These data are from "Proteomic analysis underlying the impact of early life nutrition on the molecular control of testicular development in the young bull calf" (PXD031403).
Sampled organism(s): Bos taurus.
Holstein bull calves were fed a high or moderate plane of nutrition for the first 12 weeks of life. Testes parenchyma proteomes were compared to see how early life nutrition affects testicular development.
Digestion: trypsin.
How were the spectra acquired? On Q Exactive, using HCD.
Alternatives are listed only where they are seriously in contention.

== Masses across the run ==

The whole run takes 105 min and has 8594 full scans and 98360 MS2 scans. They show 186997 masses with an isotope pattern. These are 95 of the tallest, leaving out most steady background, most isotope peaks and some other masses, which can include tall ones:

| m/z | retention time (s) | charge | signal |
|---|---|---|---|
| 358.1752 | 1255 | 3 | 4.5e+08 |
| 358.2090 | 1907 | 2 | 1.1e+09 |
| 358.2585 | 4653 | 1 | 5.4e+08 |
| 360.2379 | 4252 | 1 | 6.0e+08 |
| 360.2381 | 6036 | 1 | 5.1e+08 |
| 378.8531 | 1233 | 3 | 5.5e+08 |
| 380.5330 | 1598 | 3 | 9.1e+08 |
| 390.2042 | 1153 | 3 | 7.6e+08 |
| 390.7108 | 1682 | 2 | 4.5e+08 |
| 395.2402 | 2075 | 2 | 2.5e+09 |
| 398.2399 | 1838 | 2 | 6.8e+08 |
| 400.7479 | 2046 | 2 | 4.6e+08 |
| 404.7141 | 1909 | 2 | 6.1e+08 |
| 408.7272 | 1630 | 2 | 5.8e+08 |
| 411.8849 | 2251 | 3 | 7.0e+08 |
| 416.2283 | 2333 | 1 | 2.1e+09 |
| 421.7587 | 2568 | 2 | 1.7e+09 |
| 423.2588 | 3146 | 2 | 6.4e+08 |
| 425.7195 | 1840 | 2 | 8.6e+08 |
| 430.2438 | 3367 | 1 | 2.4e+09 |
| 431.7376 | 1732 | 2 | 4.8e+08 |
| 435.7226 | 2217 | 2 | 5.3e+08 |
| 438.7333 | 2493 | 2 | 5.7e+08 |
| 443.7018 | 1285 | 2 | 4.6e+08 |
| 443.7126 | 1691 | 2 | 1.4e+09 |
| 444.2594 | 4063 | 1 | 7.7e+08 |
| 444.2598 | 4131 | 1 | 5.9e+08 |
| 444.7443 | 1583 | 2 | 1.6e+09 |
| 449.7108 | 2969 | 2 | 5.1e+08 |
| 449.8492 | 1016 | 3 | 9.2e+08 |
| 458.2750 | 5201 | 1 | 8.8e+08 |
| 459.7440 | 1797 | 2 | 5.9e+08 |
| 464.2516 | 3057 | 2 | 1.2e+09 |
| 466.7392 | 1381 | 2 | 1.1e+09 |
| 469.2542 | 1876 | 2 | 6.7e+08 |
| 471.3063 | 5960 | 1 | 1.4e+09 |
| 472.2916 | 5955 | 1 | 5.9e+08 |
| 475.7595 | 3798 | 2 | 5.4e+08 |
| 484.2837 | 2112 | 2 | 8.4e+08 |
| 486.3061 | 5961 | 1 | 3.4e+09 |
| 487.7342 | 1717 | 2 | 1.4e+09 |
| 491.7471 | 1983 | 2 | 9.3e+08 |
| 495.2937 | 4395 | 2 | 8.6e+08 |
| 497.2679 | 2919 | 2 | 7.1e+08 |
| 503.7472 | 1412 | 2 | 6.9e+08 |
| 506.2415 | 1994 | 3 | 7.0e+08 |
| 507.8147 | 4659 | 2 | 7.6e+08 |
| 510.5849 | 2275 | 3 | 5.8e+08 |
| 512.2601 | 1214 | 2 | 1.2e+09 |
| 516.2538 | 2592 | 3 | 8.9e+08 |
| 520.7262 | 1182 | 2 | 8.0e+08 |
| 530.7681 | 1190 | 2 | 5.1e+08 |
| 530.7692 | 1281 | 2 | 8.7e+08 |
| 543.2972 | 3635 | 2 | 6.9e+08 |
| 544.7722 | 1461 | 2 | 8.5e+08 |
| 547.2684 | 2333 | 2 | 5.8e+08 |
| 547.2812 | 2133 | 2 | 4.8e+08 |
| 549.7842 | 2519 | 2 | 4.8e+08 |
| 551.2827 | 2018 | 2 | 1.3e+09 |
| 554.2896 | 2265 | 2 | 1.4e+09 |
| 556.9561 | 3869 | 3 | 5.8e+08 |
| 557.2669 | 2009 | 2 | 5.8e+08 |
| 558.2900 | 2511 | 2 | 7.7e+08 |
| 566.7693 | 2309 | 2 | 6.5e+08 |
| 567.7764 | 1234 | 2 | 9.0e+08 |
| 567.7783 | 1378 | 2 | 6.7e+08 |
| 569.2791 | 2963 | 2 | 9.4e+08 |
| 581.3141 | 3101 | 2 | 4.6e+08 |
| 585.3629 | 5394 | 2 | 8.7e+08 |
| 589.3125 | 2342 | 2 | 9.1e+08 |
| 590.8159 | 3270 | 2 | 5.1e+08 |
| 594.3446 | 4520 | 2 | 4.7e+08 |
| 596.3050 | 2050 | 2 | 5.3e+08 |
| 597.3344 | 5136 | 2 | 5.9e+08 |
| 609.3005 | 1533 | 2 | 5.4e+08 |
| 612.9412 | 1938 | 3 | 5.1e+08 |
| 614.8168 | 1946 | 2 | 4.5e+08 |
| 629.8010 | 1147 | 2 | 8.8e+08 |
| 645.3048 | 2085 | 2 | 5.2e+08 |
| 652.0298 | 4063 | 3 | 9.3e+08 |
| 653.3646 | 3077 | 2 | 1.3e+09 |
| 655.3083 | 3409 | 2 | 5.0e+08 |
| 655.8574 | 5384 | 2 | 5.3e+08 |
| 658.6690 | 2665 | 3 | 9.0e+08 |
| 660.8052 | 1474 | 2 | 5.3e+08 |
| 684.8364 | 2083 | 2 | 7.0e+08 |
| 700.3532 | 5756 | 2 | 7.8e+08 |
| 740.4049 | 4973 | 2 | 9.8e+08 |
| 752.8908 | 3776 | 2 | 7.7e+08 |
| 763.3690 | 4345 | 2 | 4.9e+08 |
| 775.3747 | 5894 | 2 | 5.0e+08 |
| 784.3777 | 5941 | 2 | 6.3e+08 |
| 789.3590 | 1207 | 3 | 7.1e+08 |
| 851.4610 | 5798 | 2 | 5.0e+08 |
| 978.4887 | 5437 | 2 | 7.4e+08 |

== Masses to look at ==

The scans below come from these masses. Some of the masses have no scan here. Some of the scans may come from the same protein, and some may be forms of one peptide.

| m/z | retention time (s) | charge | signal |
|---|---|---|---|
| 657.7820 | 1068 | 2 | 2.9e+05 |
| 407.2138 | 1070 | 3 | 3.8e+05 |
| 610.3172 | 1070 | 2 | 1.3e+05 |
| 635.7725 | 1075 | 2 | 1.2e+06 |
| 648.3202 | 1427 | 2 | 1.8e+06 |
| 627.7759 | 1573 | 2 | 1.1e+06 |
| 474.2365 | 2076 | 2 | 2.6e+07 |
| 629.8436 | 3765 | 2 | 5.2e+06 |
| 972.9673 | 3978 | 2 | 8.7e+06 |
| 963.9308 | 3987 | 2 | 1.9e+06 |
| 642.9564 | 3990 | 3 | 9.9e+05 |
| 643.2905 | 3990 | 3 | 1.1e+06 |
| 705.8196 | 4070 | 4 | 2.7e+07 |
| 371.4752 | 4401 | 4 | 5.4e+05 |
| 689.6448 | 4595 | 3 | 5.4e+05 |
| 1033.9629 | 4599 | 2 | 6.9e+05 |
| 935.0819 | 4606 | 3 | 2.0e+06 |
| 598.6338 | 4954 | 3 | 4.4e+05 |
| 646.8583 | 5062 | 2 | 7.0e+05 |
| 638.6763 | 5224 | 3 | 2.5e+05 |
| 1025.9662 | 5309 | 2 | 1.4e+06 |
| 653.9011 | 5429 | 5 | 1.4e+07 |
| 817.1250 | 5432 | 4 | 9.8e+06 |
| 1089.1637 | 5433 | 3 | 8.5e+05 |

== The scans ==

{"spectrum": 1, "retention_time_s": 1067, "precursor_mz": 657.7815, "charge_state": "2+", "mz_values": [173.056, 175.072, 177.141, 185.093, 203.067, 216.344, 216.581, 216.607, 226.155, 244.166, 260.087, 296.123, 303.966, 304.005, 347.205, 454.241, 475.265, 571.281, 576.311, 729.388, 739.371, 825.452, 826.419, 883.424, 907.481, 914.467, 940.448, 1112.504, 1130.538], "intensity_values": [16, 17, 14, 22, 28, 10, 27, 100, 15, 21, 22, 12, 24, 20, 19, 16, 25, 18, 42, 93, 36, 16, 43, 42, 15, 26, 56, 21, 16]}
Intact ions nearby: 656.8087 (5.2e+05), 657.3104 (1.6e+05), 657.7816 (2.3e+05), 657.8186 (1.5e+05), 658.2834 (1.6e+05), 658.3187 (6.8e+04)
Best hit: SDGDGGSYTQTAR
Confidence: confident, 99%
From: Uncharacterized protein MGC126945 (MGC126945, Q3T0W2)
Fragment annotation: 173.056 = int DG | 175.072 = a2 | 203.067 = b2 | 260.087 = b3 | 347.205 = y3 | 475.265 = y4 | 576.311 = y5 | 739.371 = y6 | 826.419 = y7 | 883.424 = y8 | 940.448 = y9 | 1112.504 = y11

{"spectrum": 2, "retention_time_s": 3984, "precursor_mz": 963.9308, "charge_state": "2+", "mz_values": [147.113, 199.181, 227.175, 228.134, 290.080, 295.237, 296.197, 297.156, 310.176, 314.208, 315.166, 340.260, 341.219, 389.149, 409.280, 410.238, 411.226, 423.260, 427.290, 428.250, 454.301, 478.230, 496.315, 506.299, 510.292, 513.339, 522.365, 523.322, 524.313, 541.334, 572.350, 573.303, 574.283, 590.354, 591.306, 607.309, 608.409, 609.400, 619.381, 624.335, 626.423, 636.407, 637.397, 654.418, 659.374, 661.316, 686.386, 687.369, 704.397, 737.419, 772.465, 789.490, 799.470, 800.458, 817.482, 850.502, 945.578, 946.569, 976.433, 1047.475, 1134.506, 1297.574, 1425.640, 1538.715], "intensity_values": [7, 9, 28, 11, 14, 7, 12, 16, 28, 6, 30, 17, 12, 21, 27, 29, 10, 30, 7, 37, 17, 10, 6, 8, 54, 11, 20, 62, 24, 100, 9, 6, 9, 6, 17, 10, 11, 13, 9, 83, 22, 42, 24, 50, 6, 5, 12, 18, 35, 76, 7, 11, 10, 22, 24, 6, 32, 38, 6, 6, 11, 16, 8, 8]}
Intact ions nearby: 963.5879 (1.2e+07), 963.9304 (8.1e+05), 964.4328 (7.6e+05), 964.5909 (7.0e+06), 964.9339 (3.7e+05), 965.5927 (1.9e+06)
Best hit: C(+57.02)EVLQYSAWEAQDAEK
Confidence: fairly confident, 90%
From: NADH dehydrogenase [ubiquinone] 1 alpha subcomplex subunit 10, mitochondrial (NDUFA10, P34942)
Fragment annotation: 147.113 = y1 | 290.080 = b2 | 389.149 = b3 | 661.316 = y6 | 976.433 = y8 | 1047.475 = y9 | 1134.506 = y10 | 1297.574 = y11 | 1425.640 = y12 | 1538.715 = y13

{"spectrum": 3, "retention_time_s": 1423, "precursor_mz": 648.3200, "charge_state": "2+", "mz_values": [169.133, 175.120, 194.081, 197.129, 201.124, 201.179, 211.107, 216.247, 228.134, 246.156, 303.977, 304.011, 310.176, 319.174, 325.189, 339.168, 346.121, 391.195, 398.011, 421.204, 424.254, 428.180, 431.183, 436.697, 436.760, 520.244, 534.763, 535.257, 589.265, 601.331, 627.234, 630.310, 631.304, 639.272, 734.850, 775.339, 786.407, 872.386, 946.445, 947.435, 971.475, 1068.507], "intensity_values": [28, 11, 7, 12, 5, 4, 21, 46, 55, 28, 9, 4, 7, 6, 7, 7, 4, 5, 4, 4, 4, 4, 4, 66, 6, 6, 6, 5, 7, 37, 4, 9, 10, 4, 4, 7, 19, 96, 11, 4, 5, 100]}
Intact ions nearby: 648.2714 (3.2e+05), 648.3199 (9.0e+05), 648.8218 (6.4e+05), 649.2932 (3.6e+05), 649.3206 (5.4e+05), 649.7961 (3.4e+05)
Best hit: VQPVPGENGGDAR
Confidence: confident, 99%
From: Oxysterol-binding protein (OSBP, E1BPW1)
Fragment annotation: 169.133 = int PV-CO | 175.120 = y1 | 197.129 = int PV | 211.107 = b2-NH3 | 228.134 = b2 | 246.156 = y2 | 325.189 = b3 | 424.254 = b4 | 428.180 = y9-NH3 2+ | 436.697 = y9 2+ | 534.763 = y11 2+ | 589.265 = y6 | 775.339 = y8 | 872.386 = y9 | 1068.507 = y11

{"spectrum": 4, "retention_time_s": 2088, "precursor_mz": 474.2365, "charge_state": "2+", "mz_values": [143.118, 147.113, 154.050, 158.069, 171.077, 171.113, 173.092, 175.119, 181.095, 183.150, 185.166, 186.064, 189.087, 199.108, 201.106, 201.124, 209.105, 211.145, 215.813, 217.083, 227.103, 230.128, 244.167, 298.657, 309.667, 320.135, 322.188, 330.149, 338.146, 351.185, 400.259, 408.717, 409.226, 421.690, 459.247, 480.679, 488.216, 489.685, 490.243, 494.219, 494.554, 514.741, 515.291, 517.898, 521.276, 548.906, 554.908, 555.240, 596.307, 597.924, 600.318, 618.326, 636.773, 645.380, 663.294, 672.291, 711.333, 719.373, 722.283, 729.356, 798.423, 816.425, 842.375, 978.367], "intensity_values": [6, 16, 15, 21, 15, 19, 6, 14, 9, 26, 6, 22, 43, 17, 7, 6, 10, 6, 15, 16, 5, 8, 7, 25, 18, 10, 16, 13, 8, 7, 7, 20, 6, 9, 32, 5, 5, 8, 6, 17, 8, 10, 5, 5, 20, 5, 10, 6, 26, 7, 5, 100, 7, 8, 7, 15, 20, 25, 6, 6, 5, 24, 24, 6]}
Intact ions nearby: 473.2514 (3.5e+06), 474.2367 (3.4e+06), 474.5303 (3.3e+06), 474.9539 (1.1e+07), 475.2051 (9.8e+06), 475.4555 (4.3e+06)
Best hit: MPTPPNYK
Confidence: confident, 99%
From: Transketolase (TKT, Q6B855)
Fragment annotation: 147.113 = y1 | 201.106 = a2 | 309.667 = y5 2+ | 330.149 = b3 | 351.185 = y6-H2O 2+ | 408.717 = y7 2+ | 521.276 = y4 | 618.326 = y5 | 719.373 = y6 | 798.423 = y7-H2O | 816.425 = y7
Another precursor seems to contribute: SEEAHAEDSVMDHHFR [z=4] - 175.119 = y1 | 217.083 = b2 | 322.188 = y2 | 459.247 = y3 | 596.307 = y4 | 711.333 = y5 | 842.375 = y6

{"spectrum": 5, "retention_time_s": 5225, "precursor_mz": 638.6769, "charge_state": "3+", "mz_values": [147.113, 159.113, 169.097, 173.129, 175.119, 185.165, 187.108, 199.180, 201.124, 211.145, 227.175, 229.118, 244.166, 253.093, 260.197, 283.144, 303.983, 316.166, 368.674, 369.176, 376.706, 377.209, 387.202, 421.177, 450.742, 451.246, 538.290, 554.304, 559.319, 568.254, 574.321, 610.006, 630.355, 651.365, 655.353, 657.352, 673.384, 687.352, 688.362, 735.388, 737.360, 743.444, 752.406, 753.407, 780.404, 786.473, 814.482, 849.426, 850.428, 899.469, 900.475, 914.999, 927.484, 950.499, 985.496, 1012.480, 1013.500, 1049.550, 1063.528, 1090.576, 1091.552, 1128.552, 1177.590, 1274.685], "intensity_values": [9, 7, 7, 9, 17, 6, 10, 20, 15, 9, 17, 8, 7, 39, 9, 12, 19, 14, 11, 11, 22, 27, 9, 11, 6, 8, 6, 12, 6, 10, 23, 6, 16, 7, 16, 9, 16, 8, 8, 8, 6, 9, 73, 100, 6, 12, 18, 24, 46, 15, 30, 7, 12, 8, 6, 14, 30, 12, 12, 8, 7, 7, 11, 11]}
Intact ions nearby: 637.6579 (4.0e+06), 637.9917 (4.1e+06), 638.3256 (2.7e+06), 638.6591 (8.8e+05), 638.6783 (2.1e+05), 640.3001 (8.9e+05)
Best hit: LLC(+57.02)EHQFTVIVGELQK
Confidence: fairly confident, 90%
From: Nuclear pore complex protein Nup155 (NUP155, A0A3Q1M9F3)
Fragment annotation: 147.113 = y1 | 199.180 = a2 | 227.175 = b2 | 387.202 = b3 | 574.321 = y5 | 673.384 = y6 | 786.473 = y7 | 1128.552 = b9

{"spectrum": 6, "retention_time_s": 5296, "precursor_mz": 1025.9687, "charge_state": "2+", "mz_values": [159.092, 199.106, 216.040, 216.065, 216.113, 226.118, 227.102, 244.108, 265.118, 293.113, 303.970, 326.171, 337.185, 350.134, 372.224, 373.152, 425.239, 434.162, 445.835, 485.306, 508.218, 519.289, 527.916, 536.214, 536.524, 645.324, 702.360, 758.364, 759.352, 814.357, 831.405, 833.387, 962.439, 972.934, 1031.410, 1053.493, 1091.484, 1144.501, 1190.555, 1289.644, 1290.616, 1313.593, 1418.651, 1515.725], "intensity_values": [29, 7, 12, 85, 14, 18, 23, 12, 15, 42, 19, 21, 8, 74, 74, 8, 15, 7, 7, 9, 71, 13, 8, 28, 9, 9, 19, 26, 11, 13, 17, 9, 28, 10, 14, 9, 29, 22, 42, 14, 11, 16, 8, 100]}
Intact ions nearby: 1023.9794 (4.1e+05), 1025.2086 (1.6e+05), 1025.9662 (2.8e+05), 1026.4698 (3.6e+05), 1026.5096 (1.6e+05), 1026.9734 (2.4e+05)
Best hit: YEGWPEVVEMEGC(+57.02)IPQK
Confidence: confident, 99%
From: Protein FAM3C (FAM3C, A5PKI3)
Fragment annotation: 159.092 = imm W | 199.106 = int PE-CO | 216.113 = int GW-CO | 226.118 = int PQ | 227.102 = int PE | 244.108 = int GW | 265.118 = a2 | 293.113 = b2 | 326.171 = int PEV | 350.134 = b3 | 372.224 = y3 | 373.152 = int EGW | 425.239 = int PEVV | 485.306 = y4 | 508.218 = a4 | 536.214 = b4 | 702.360 = y6 | 758.364 = y13 2+ | 831.405 = y7 | 962.439 = y8 | 1091.484 = y9 | 1190.555 = y10 | 1418.651 = y12 | 1515.725 = y13

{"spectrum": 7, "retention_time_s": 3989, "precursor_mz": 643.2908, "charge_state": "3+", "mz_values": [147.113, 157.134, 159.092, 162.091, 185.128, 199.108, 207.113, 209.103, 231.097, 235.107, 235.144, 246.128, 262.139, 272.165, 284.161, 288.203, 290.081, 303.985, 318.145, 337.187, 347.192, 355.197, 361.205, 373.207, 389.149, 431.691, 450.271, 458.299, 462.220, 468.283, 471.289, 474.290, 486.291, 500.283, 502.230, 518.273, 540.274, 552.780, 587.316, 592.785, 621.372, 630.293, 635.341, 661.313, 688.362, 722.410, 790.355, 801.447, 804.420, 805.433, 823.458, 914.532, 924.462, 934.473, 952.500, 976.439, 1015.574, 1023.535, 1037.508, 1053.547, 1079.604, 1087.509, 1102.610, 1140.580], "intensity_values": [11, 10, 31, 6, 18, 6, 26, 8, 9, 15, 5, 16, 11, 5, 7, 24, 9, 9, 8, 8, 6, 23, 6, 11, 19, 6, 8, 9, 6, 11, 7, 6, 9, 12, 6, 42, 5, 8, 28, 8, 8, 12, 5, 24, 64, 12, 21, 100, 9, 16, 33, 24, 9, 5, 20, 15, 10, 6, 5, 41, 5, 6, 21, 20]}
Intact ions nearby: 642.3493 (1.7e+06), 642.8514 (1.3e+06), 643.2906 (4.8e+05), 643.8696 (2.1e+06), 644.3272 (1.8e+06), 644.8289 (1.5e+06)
Best hit: C(+57.02)EVLQYSAWEAQDAEK via the M+1 peak
Confidence: confident, 99%
From: NADH dehydrogenase [ubiquinone] 1 alpha subcomplex subunit 10, mitochondrial (NDUFA10, P34942)
Fragment annotation: 147.113 = y1 | 159.092 = imm W | 290.081 = b2 | 347.192 = y3 | 389.149 = b3 | 462.220 = y4 | 502.230 = b4 | 630.293 = b5 | 661.313 = y6 | 790.355 = y7 | 976.439 = y8

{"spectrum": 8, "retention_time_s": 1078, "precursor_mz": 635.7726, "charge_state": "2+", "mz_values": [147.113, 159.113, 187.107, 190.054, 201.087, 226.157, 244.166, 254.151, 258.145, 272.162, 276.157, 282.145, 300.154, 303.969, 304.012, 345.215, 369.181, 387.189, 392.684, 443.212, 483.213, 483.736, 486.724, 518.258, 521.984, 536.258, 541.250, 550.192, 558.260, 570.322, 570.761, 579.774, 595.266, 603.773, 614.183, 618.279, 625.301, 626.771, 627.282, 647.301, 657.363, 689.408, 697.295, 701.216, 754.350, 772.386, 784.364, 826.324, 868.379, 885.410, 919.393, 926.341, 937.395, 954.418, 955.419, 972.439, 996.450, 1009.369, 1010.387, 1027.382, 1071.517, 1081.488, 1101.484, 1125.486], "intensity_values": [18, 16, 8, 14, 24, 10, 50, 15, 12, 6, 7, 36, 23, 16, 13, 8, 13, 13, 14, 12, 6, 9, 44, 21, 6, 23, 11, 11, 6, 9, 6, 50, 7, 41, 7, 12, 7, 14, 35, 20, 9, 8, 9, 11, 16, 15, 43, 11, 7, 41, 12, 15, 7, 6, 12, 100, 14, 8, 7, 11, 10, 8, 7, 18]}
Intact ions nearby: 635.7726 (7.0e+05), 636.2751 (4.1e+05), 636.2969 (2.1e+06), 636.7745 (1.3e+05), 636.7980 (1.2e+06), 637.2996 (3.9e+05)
Best hit: (+42.01)-M(+15.99)DGHDSPQTPK
Confidence: confident, 99%
From: ATP-dependent 6-phosphofructokinase (PFKP, E1BCW3)
Fragment annotation: 147.113 = y1 | 190.054 = b1 | 226.157 = y2-H2O | 244.166 = y2 | 345.215 = y3 | 483.736 = y9 2+ | 541.250 = y10 2+ | 550.192 = b5-CH4SO | 570.322 = y5 | 603.773 = prec-CH4SO 2+ | 614.183 = b5 | 626.771 = prec-H2O 2+ | 657.363 = y6 | 701.216 = b6 | 772.386 = y7 | 926.341 = b8 | 1009.369 = b9-H2O | 1027.382 = b9 | 1081.488 = y10

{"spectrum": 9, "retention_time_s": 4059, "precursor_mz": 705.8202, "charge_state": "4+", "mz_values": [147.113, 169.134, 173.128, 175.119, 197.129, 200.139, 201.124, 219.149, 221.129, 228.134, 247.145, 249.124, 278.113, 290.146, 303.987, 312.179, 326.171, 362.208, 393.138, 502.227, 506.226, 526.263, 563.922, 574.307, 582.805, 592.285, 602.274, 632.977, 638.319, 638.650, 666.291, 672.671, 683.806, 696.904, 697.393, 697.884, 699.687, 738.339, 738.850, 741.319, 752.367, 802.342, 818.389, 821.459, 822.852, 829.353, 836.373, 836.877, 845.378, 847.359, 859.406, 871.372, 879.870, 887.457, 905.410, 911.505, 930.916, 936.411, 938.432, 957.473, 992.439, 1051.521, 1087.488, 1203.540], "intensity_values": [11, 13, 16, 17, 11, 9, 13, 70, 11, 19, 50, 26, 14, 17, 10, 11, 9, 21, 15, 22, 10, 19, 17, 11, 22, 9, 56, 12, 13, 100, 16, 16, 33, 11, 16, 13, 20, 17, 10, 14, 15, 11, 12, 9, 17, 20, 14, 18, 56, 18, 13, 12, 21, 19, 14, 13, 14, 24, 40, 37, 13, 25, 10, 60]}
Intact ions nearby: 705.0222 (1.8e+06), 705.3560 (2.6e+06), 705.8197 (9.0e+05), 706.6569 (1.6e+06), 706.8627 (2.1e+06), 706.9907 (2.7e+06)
Best hit: QATYGYYLGNPTEFQDTSDHHTFK
Confidence: tentative, 60%
From: Reticulocalbin-1 (RCN1, G3N2L2), if the peptide is right
Fragment annotation: 147.113 = y1 | 326.171 = y5-H2O 2+ | 563.922 = y14 3+ | 666.291 = b6-H2O | 829.353 = b7-H2O | 836.373 = y14-H2O 2+ | 836.877 = y14-NH3 2+ | 845.378 = y14 2+ | 847.359 = b7 | 930.916 = y16 2+ | 1087.488 = y9
Another precursor seems to contribute: FVINYDYPNSSEDYVHR [z=3] - 175.119 = y1 | 247.145 = b2 | 312.179 = y2 | 574.307 = y4 | 752.367 = b6 | 905.410 = y7 | 992.439 = y8 | 1203.540 = y10

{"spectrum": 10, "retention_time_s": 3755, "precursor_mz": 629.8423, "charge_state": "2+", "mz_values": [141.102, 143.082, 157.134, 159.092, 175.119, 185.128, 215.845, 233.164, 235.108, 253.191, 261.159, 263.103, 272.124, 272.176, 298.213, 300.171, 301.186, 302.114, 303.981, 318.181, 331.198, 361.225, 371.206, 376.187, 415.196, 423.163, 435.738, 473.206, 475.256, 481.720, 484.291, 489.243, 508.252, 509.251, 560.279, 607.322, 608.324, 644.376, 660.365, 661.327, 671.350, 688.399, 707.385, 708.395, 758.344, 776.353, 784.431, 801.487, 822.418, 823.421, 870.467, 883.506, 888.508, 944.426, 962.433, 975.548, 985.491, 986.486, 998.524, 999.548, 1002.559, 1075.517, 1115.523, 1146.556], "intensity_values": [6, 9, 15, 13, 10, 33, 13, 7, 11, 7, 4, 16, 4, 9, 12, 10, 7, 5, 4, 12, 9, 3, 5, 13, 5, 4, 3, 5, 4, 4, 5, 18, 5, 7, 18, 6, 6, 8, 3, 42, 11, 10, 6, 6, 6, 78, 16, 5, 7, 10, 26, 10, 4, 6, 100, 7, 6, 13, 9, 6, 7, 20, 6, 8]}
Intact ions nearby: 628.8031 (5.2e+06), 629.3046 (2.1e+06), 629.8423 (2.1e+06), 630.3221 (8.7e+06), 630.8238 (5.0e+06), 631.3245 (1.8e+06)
Best hit: DFLVLAQTHSK
Confidence: fairly confident, 85%
From: Oxysterol-binding protein (OSBP, E1BPW1)
Fragment annotation: 235.108 = a2 | 263.103 = b2 | 371.206 = y3 | 376.187 = b3 | 475.256 = b4 | 671.350 = y6 | 784.431 = y7 | 870.467 = b8-H2O | 883.506 = y8
Another precursor seems to contribute: LAIWDTAGQER [z=2] - 175.119 = y1 | 185.128 = b2 | 298.213 = b3 | 484.291 = b4 | 489.243 = y4 | 560.279 = y5 | 661.327 = y6 | 776.353 = y7 | 962.433 = y8 | 1075.517 = y9 | 1146.556 = y10

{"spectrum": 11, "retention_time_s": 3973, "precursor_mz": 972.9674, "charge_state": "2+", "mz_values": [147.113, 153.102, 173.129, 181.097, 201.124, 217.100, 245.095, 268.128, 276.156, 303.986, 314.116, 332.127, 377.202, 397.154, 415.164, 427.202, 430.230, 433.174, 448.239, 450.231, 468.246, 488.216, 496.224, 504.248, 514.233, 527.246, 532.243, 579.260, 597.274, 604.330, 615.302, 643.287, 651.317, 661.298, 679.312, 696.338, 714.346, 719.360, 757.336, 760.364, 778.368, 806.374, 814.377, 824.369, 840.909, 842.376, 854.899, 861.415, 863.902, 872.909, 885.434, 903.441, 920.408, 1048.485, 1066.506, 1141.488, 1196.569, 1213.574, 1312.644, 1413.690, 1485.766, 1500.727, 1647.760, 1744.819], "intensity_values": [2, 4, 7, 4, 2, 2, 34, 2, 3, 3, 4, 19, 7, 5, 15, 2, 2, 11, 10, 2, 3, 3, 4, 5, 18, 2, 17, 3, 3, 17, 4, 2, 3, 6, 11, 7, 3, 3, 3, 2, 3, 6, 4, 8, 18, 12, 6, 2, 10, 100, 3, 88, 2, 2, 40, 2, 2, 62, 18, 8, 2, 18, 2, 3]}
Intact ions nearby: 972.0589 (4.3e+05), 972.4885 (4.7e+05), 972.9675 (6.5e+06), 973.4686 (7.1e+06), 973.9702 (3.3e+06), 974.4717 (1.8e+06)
Best hit: SIPM(+15.99)STVFYPSDGVATEK
Confidence: confident, 99%
From: Transketolase (TKT, Q6B855)
Fragment annotation: 147.113 = y1 | 173.129 = a2 | 201.124 = b2 | 217.100 = int PM(+15.99)-CO | 245.095 = int PM(+15.99) | 276.156 = y2 | 314.116 = int PM(+15.99)S-H2O | 332.127 = int PM(+15.99)S | 377.202 = y3 | 427.202 = b4-H2O | 430.230 = y4-H2O | 433.174 = int PM(+15.99)ST | 448.239 = y4 | 468.246 = b5-CH4SO | 504.248 = a5 | 514.233 = b5-H2O | 527.246 = int PSDGVA | 532.243 = b5 | 604.330 = y6 | 679.312 = int PM(+15.99)STVF | 714.346 = b7-H2O | 719.360 = y7 | 840.909 = y16-CH4SO 2+ | 861.415 = b8-H2O | 863.902 = y16-H2O 2+ | 872.909 = y16 2+ | 885.434 = y9-H2O | 903.441 = y9 | 1048.485 = y10-H2O | 1066.506 = y10 | 1213.574 = y11 | 1312.644 = y12 | 1413.690 = y13 | 1500.727 = y14 | 1647.760 = y15 | 1744.819 = y16

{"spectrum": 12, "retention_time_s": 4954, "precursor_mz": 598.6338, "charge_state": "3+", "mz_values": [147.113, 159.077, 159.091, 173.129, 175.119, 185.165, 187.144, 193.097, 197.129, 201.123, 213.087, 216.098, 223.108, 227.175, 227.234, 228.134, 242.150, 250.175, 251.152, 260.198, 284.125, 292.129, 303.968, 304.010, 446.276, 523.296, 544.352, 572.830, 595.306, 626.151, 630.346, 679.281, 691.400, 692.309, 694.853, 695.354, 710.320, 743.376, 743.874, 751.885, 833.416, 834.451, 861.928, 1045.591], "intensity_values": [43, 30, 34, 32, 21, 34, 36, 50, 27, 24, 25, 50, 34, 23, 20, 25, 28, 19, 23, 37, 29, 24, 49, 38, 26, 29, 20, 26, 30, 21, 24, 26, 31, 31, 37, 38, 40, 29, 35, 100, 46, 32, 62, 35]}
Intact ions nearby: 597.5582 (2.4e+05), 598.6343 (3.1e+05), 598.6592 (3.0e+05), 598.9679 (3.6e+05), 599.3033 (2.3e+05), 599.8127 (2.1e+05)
Best hit: AGYNEDVGDKWIWLK
Confidence: confident, 99%
From: NADH dehydrogenase [ubiquinone] 1 alpha subcomplex subunit 10, mitochondrial (NDUFA10, P34942)
Fragment annotation: 147.113 = y1 | 159.091 = imm W | 260.198 = y2 | 292.129 = b3 | 446.276 = y3 | 523.296 = y8 2+ | 572.830 = y9 2+ | 630.346 = y10 2+ | 743.376 = y12-NH3 2+ | 743.874 = y12-NH3 2+ isotope | 751.885 = y12 2+ | 833.416 = y13 2+ | 861.928 = y14 2+ | 1045.591 = y8

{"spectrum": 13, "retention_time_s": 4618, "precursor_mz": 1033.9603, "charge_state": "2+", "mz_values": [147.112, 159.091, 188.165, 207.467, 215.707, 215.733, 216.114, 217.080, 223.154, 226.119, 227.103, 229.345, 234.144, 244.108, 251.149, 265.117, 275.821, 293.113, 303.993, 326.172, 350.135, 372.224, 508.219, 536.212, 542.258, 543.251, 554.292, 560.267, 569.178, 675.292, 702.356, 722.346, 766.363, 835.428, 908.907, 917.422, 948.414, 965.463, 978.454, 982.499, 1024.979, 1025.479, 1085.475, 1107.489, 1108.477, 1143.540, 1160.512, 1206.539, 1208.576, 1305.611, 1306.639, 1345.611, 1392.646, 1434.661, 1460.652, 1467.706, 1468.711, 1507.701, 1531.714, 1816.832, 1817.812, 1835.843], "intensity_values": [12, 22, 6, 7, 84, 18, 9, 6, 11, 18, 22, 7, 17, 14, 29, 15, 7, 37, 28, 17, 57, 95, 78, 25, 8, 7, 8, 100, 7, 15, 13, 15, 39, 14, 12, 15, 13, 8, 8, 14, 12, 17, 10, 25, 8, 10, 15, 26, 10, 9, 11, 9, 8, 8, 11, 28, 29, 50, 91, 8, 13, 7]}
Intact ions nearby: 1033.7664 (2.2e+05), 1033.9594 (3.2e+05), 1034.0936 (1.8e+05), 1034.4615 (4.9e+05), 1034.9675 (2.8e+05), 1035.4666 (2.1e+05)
Against scan 6, the neutral mass is about 15.98 Da heavier. Recurring here: scan 6's b2, b3, b4, y3 and y6. Shifted by that mass, divided by the ion's charge: that scan's y9 to 1107.489, y10 to 1206.539, y12 to 1434.661, y13 to 1531.714, y13 2+ to 766.363.
Best hit: YEGWPEVVEM(+15.99)EGC(+57.02)IPQK
Confidence: confident, 99%
From: Protein FAM3C (FAM3C, A5PKI3)
Fragment annotation: 147.112 = y1 | 159.091 = imm W | 265.117 = a2 | 293.113 = b2 | 326.172 = int PEV | 350.135 = b3 | 372.224 = y3 | 508.219 = a4 | 536.212 = b4 | 702.356 = y6 | 766.363 = y13 2+ | 978.454 = y8 | 1107.489 = y9 | 1206.539 = y10 | 1305.611 = y11 | 1434.661 = y12 | 1467.706 = y13-CH4SO | 1468.711 = y13-CH4SO isotope | 1531.714 = y13

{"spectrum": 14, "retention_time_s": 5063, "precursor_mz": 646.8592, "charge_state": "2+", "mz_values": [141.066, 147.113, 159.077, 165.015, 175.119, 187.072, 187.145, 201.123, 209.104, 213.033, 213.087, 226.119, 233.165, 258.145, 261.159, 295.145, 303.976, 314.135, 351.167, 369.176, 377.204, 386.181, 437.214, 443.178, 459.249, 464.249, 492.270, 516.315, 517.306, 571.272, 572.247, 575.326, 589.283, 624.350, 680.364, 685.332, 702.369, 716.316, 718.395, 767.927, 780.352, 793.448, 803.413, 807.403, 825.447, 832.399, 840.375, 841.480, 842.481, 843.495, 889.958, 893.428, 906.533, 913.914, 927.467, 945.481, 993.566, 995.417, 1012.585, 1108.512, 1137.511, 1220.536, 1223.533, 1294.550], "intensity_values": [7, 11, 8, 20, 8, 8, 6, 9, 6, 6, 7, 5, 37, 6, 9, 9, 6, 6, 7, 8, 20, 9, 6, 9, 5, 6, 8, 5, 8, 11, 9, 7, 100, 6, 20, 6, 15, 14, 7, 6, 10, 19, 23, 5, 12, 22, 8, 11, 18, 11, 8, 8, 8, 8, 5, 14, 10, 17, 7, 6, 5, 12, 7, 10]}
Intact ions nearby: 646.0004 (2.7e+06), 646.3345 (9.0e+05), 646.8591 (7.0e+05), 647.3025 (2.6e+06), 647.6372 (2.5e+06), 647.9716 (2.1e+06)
Best hit: EGLSLIYEQLK
Confidence: fairly confident, 90%
From: Regulator of nonsense transcripts 2 (UPF2, A0A3Q1LRF2)
Fragment annotation: 147.113 = y1 | 159.077 = a2 | 187.072 = b2 | 369.176 = b4-H2O | 680.364 = y5 | 793.448 = y6 | 906.533 = y7 | 993.566 = y8

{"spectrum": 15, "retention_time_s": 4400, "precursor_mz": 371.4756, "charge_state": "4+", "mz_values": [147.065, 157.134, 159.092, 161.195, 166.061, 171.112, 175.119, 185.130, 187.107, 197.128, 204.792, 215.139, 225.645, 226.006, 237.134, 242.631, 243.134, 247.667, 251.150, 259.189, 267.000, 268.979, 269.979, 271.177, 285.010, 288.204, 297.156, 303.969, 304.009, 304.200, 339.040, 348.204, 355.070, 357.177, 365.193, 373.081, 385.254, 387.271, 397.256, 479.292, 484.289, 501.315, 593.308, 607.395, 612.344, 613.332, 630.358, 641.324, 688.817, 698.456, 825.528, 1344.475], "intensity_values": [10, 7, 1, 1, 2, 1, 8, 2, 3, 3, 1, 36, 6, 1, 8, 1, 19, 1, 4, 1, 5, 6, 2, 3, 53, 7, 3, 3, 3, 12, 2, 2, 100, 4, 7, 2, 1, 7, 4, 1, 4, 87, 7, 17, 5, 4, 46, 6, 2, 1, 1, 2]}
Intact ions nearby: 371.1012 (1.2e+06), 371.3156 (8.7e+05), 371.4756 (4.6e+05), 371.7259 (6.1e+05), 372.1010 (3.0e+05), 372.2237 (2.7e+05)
Best hit: VHQLDVAIPLHLK
Confidence: fairly confident, 90%
From: Regulator of nonsense transcripts 2 (UPF2, A0A3Q1LRF2)
Fragment annotation: 237.134 = b2 | 297.156 = b5 2+ | 304.200 = y5 2+ | 365.193 = b3 | 397.256 = y3 | 593.308 = b5 | 607.395 = y5 | 612.344 = b11 2+

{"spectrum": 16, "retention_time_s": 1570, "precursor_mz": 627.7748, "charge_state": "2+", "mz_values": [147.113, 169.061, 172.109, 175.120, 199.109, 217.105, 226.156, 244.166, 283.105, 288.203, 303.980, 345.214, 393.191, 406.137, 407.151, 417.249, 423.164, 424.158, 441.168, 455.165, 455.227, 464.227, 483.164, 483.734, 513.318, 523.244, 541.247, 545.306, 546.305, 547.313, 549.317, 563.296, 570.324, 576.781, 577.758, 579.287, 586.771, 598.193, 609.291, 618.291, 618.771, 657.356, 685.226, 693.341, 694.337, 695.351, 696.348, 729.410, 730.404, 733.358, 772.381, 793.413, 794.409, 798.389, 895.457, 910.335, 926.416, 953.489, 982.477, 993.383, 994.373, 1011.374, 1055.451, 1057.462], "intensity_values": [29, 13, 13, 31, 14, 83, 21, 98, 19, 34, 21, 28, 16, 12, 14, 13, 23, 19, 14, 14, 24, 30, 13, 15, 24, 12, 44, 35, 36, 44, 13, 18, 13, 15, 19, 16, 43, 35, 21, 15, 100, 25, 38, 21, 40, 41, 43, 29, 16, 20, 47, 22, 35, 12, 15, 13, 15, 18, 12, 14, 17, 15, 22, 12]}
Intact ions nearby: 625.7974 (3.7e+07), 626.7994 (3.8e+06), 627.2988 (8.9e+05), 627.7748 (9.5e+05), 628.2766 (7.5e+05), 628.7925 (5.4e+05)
Compared with scan 8, this peptide measures about 16.00 Da lighter. Recurring here: scan 8's y1, y2, y3, y5, y6, y7, y9 2+ and y10 2+. Moved by the same mass: that scan's b5 to 598.193, b6 to 685.226, b8 to 910.335, b9 to 1011.374.
Best hit: (+42.01)-MDGHDSPQTPK
Confidence: confident, 99%
From: ATP-dependent 6-phosphofructokinase (PFKP, E1BCW3)
Fragment annotation: 147.113 = y1 | 226.156 = y2-H2O | 244.166 = y2 | 345.214 = y3 | 455.227 = y8 2+ | 483.164 = b4 | 483.734 = y9 2+ | 541.247 = y10 2+ | 570.324 = y5 | 598.193 = b5 | 618.771 = prec-H2O 2+ | 657.356 = y6 | 685.226 = b6 | 772.381 = y7 | 910.335 = b8 | 993.383 = b9-H2O | 1011.374 = b9

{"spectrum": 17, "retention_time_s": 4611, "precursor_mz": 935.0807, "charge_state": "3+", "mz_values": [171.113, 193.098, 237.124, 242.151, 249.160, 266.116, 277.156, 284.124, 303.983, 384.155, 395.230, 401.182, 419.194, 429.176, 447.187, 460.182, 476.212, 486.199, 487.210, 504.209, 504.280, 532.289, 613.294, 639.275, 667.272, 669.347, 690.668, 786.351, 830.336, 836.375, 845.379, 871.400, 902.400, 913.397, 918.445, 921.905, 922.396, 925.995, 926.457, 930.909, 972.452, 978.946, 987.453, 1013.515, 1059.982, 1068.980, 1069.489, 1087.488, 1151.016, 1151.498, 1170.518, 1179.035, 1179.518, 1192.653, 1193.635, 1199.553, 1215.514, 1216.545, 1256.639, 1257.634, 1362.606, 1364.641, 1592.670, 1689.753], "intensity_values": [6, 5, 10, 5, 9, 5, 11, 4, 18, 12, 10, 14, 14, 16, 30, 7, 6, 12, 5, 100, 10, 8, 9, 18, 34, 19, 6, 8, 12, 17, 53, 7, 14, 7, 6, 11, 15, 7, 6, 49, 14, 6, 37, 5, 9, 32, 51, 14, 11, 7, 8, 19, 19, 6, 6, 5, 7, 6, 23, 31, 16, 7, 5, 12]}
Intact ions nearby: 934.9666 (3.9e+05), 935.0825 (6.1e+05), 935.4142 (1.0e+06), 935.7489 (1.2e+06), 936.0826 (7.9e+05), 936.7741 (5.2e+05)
Best hit: (-17.03)-QATYGYYLGNPTEFQDTSDHHTFK
Confidence: confident, 99%
From: Reticulocalbin-1 (RCN1, G3N2L2)
Fragment annotation: 266.116 = b3-H2O | 277.156 = y2-NH3 | 284.124 = b3 | 384.155 = int YGY | 395.230 = y3 | 419.194 = a4 | 429.176 = b4-H2O | 447.187 = b4 | 476.212 = a5 | 486.199 = b5-H2O | 504.209 = b5 | 532.289 = y4 | 639.275 = a6 | 667.272 = b6 | 669.347 = y5 | 830.336 = b7 | 836.375 = y14-H2O 2+ | 845.379 = y14 2+ | 871.400 = y7 | 902.400 = y15 2+ | 921.905 = y16-H2O 2+ | 922.396 = y16-NH3 2+ | 930.909 = y16 2+ | 972.452 = y8 | 978.946 = y17-NH3 2+ | 987.453 = y17 2+ | 1059.982 = y18-H2O 2+ | 1068.980 = y18 2+ | 1069.489 = y18 2+ isotope | 1087.488 = y9 | 1170.518 = y20-NH3 2+ | 1179.035 = y20 2+ | 1362.606 = y11 | 1689.753 = y14
Another precursor seems to contribute: AVAENQPFLIEAM(+15.99)TYR [z=2] - 171.113 = b2 | 242.151 = b3 | 613.294 = b6 | 786.351 = y6 | 1256.639 = y10

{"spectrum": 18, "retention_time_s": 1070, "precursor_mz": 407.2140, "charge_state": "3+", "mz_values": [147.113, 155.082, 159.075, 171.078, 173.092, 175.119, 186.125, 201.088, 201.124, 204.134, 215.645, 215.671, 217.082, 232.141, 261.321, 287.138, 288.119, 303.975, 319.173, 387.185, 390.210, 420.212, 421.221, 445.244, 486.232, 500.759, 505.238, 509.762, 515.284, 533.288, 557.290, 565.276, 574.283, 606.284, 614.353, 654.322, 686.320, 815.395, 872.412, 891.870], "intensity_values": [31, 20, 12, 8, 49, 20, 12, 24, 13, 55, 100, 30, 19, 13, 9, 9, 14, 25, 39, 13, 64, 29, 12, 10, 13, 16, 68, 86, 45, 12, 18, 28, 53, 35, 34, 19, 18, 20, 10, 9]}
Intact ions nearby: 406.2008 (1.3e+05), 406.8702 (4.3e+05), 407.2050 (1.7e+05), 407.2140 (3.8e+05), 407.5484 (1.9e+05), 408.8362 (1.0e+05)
Best hit: KVTGEVTDASGR
Confidence: confident, 99%
From: Oxysterol-binding protein (OSBP, E1BPW1)
Fragment annotation: 175.119 = y1 | 232.141 = y2 | 288.119 = int TGE | 319.173 = y3 | 390.210 = y4 | 505.238 = y5 | 515.284 = b5 | 606.284 = y6 | 614.353 = b6

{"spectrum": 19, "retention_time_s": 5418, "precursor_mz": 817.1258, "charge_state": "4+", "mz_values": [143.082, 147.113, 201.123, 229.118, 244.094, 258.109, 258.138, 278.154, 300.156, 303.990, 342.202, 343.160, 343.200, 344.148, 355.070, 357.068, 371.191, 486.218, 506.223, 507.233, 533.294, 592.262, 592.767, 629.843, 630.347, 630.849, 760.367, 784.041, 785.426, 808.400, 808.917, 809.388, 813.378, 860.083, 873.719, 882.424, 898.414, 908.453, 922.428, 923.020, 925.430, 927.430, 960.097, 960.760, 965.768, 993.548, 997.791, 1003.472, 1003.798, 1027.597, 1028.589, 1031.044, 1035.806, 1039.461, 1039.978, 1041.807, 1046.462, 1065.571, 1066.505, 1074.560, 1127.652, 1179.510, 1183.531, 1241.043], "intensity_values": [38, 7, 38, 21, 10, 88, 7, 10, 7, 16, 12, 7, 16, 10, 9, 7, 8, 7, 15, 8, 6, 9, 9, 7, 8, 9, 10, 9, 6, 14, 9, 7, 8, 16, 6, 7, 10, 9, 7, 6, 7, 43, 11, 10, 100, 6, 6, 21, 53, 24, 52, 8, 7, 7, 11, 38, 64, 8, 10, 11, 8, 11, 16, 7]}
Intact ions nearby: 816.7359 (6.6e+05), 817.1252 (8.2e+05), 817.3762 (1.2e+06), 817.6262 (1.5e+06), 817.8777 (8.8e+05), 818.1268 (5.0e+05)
Best hit: AADLDSDQTATREEFTAFLHPEEFEHMK
Confidence: fairly confident, 90%
From: Reticulocalbin-1 (RCN1, G3N2L2)
Fragment annotation: 143.082 = b2 | 147.113 = y1 | 201.123 = int DL-CO | 229.118 = int DL | 244.094 = int DQ | 258.109 = b3 | 278.154 = y2 | 300.156 = int ADL | 343.200 = a4 | 344.148 = int DLD | 371.191 = b4 | 486.218 = b5 | 592.262 = y9 2+ | 592.767 = y9 2+ isotope | 860.083 = y21 3+ | 898.414 = y22 3+ | 927.430 = y23 3+ | 965.768 = y24 3+ | 1003.472 = y25 3+ | 1003.798 = y25 3+ isotope | 1041.807 = y26 3+ | 1046.462 = y8 | 1183.531 = y9

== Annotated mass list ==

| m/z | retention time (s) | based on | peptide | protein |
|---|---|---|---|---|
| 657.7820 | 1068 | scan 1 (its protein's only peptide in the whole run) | SDGDGGSYTQTAR | Uncharacterized protein MGC126945 (Q3T0W2) (rests on one peptide) |
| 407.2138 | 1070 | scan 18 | KVTGEVTDASGR | OSBP |
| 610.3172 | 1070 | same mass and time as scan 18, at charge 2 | KVTGEVTDASGR | OSBP |
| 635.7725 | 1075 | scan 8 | (+42.01)-M(+15.99)DGHDSPQTPK | PFKP |
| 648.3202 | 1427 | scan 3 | VQPVPGENGGDAR | OSBP |
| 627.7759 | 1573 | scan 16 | (+42.01)-MDGHDSPQTPK | PFKP |
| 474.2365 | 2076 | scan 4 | MPTPPNYK | TKT |
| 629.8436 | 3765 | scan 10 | DFLVLAQTHSK | OSBP |
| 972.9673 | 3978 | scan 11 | SIPM(+15.99)STVFYPSDGVATEK | TKT |
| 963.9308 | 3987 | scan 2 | C(+57.02)EVLQYSAWEAQDAEK | NDUFA10 |
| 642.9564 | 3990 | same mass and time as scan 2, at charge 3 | C(+57.02)EVLQYSAWEAQDAEK | NDUFA10 |
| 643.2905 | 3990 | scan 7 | C(+57.02)EVLQYSAWEAQDAEK via the M+1 peak | NDUFA10 |
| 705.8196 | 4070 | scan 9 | QATYGYYLGNPTEFQDTSDHHTFK (uncertain) | RCN1, if the peptide is right |
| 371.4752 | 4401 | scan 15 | VHQLDVAIPLHLK | UPF2 |
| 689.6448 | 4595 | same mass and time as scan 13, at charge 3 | YEGWPEVVEM(+15.99)EGC(+57.02)IPQK | FAM3C |
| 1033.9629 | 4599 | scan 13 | YEGWPEVVEM(+15.99)EGC(+57.02)IPQK | FAM3C |
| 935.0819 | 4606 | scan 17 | (-17.03)-QATYGYYLGNPTEFQDTSDHHTFK | RCN1 |
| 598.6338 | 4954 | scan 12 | AGYNEDVGDKWIWLK | NDUFA10 |
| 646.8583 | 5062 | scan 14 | EGLSLIYEQLK | UPF2 |
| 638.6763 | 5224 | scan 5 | LLC(+57.02)EHQFTVIVGELQK | NUP155 |
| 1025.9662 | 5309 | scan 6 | YEGWPEVVEMEGC(+57.02)IPQK | FAM3C |
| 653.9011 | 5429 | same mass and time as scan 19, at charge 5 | AADLDSDQTATREEFTAFLHPEEFEHMK | RCN1 |
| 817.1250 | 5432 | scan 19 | AADLDSDQTATREEFTAFLHPEEFEHMK | RCN1 |
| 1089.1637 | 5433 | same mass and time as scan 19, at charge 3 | AADLDSDQTATREEFTAFLHPEEFEHMK | RCN1 |

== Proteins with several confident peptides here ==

- Scans 2, 7 and 12: 2 peptides of NADH dehydrogenase [ubiquinone] 1 alpha subcomplex subunit 10, mitochondrial (NDUFA10, P34942). These scans cover residues 241-256 and 329-343 of its 343 residues.
- Scans 3, 10 and 18: 3 peptides of Oxysterol-binding protein (OSBP, E1BPW1). These scans cover residues 280-290, 627-638 and 656-668 of its 808 residues.
- Scans 4 and 11: 2 peptides of Transketolase (TKT, Q6B855). These scans cover residues 303-310 and 439-456 of its 623 residues.
- Scans 14 and 15: 2 peptides of Regulator of nonsense transcripts 2 (UPF2, A0A3Q1LRF2). These scans cover residues 290-300 and 1143-1155 of its 1280 residues.
- Scans 17 and 19: 2 peptides of Reticulocalbin-1 (RCN1, G3N2L2). These scans cover residues 142-165 and 177-204 of its 331 residues. Scan 9 may belong here too.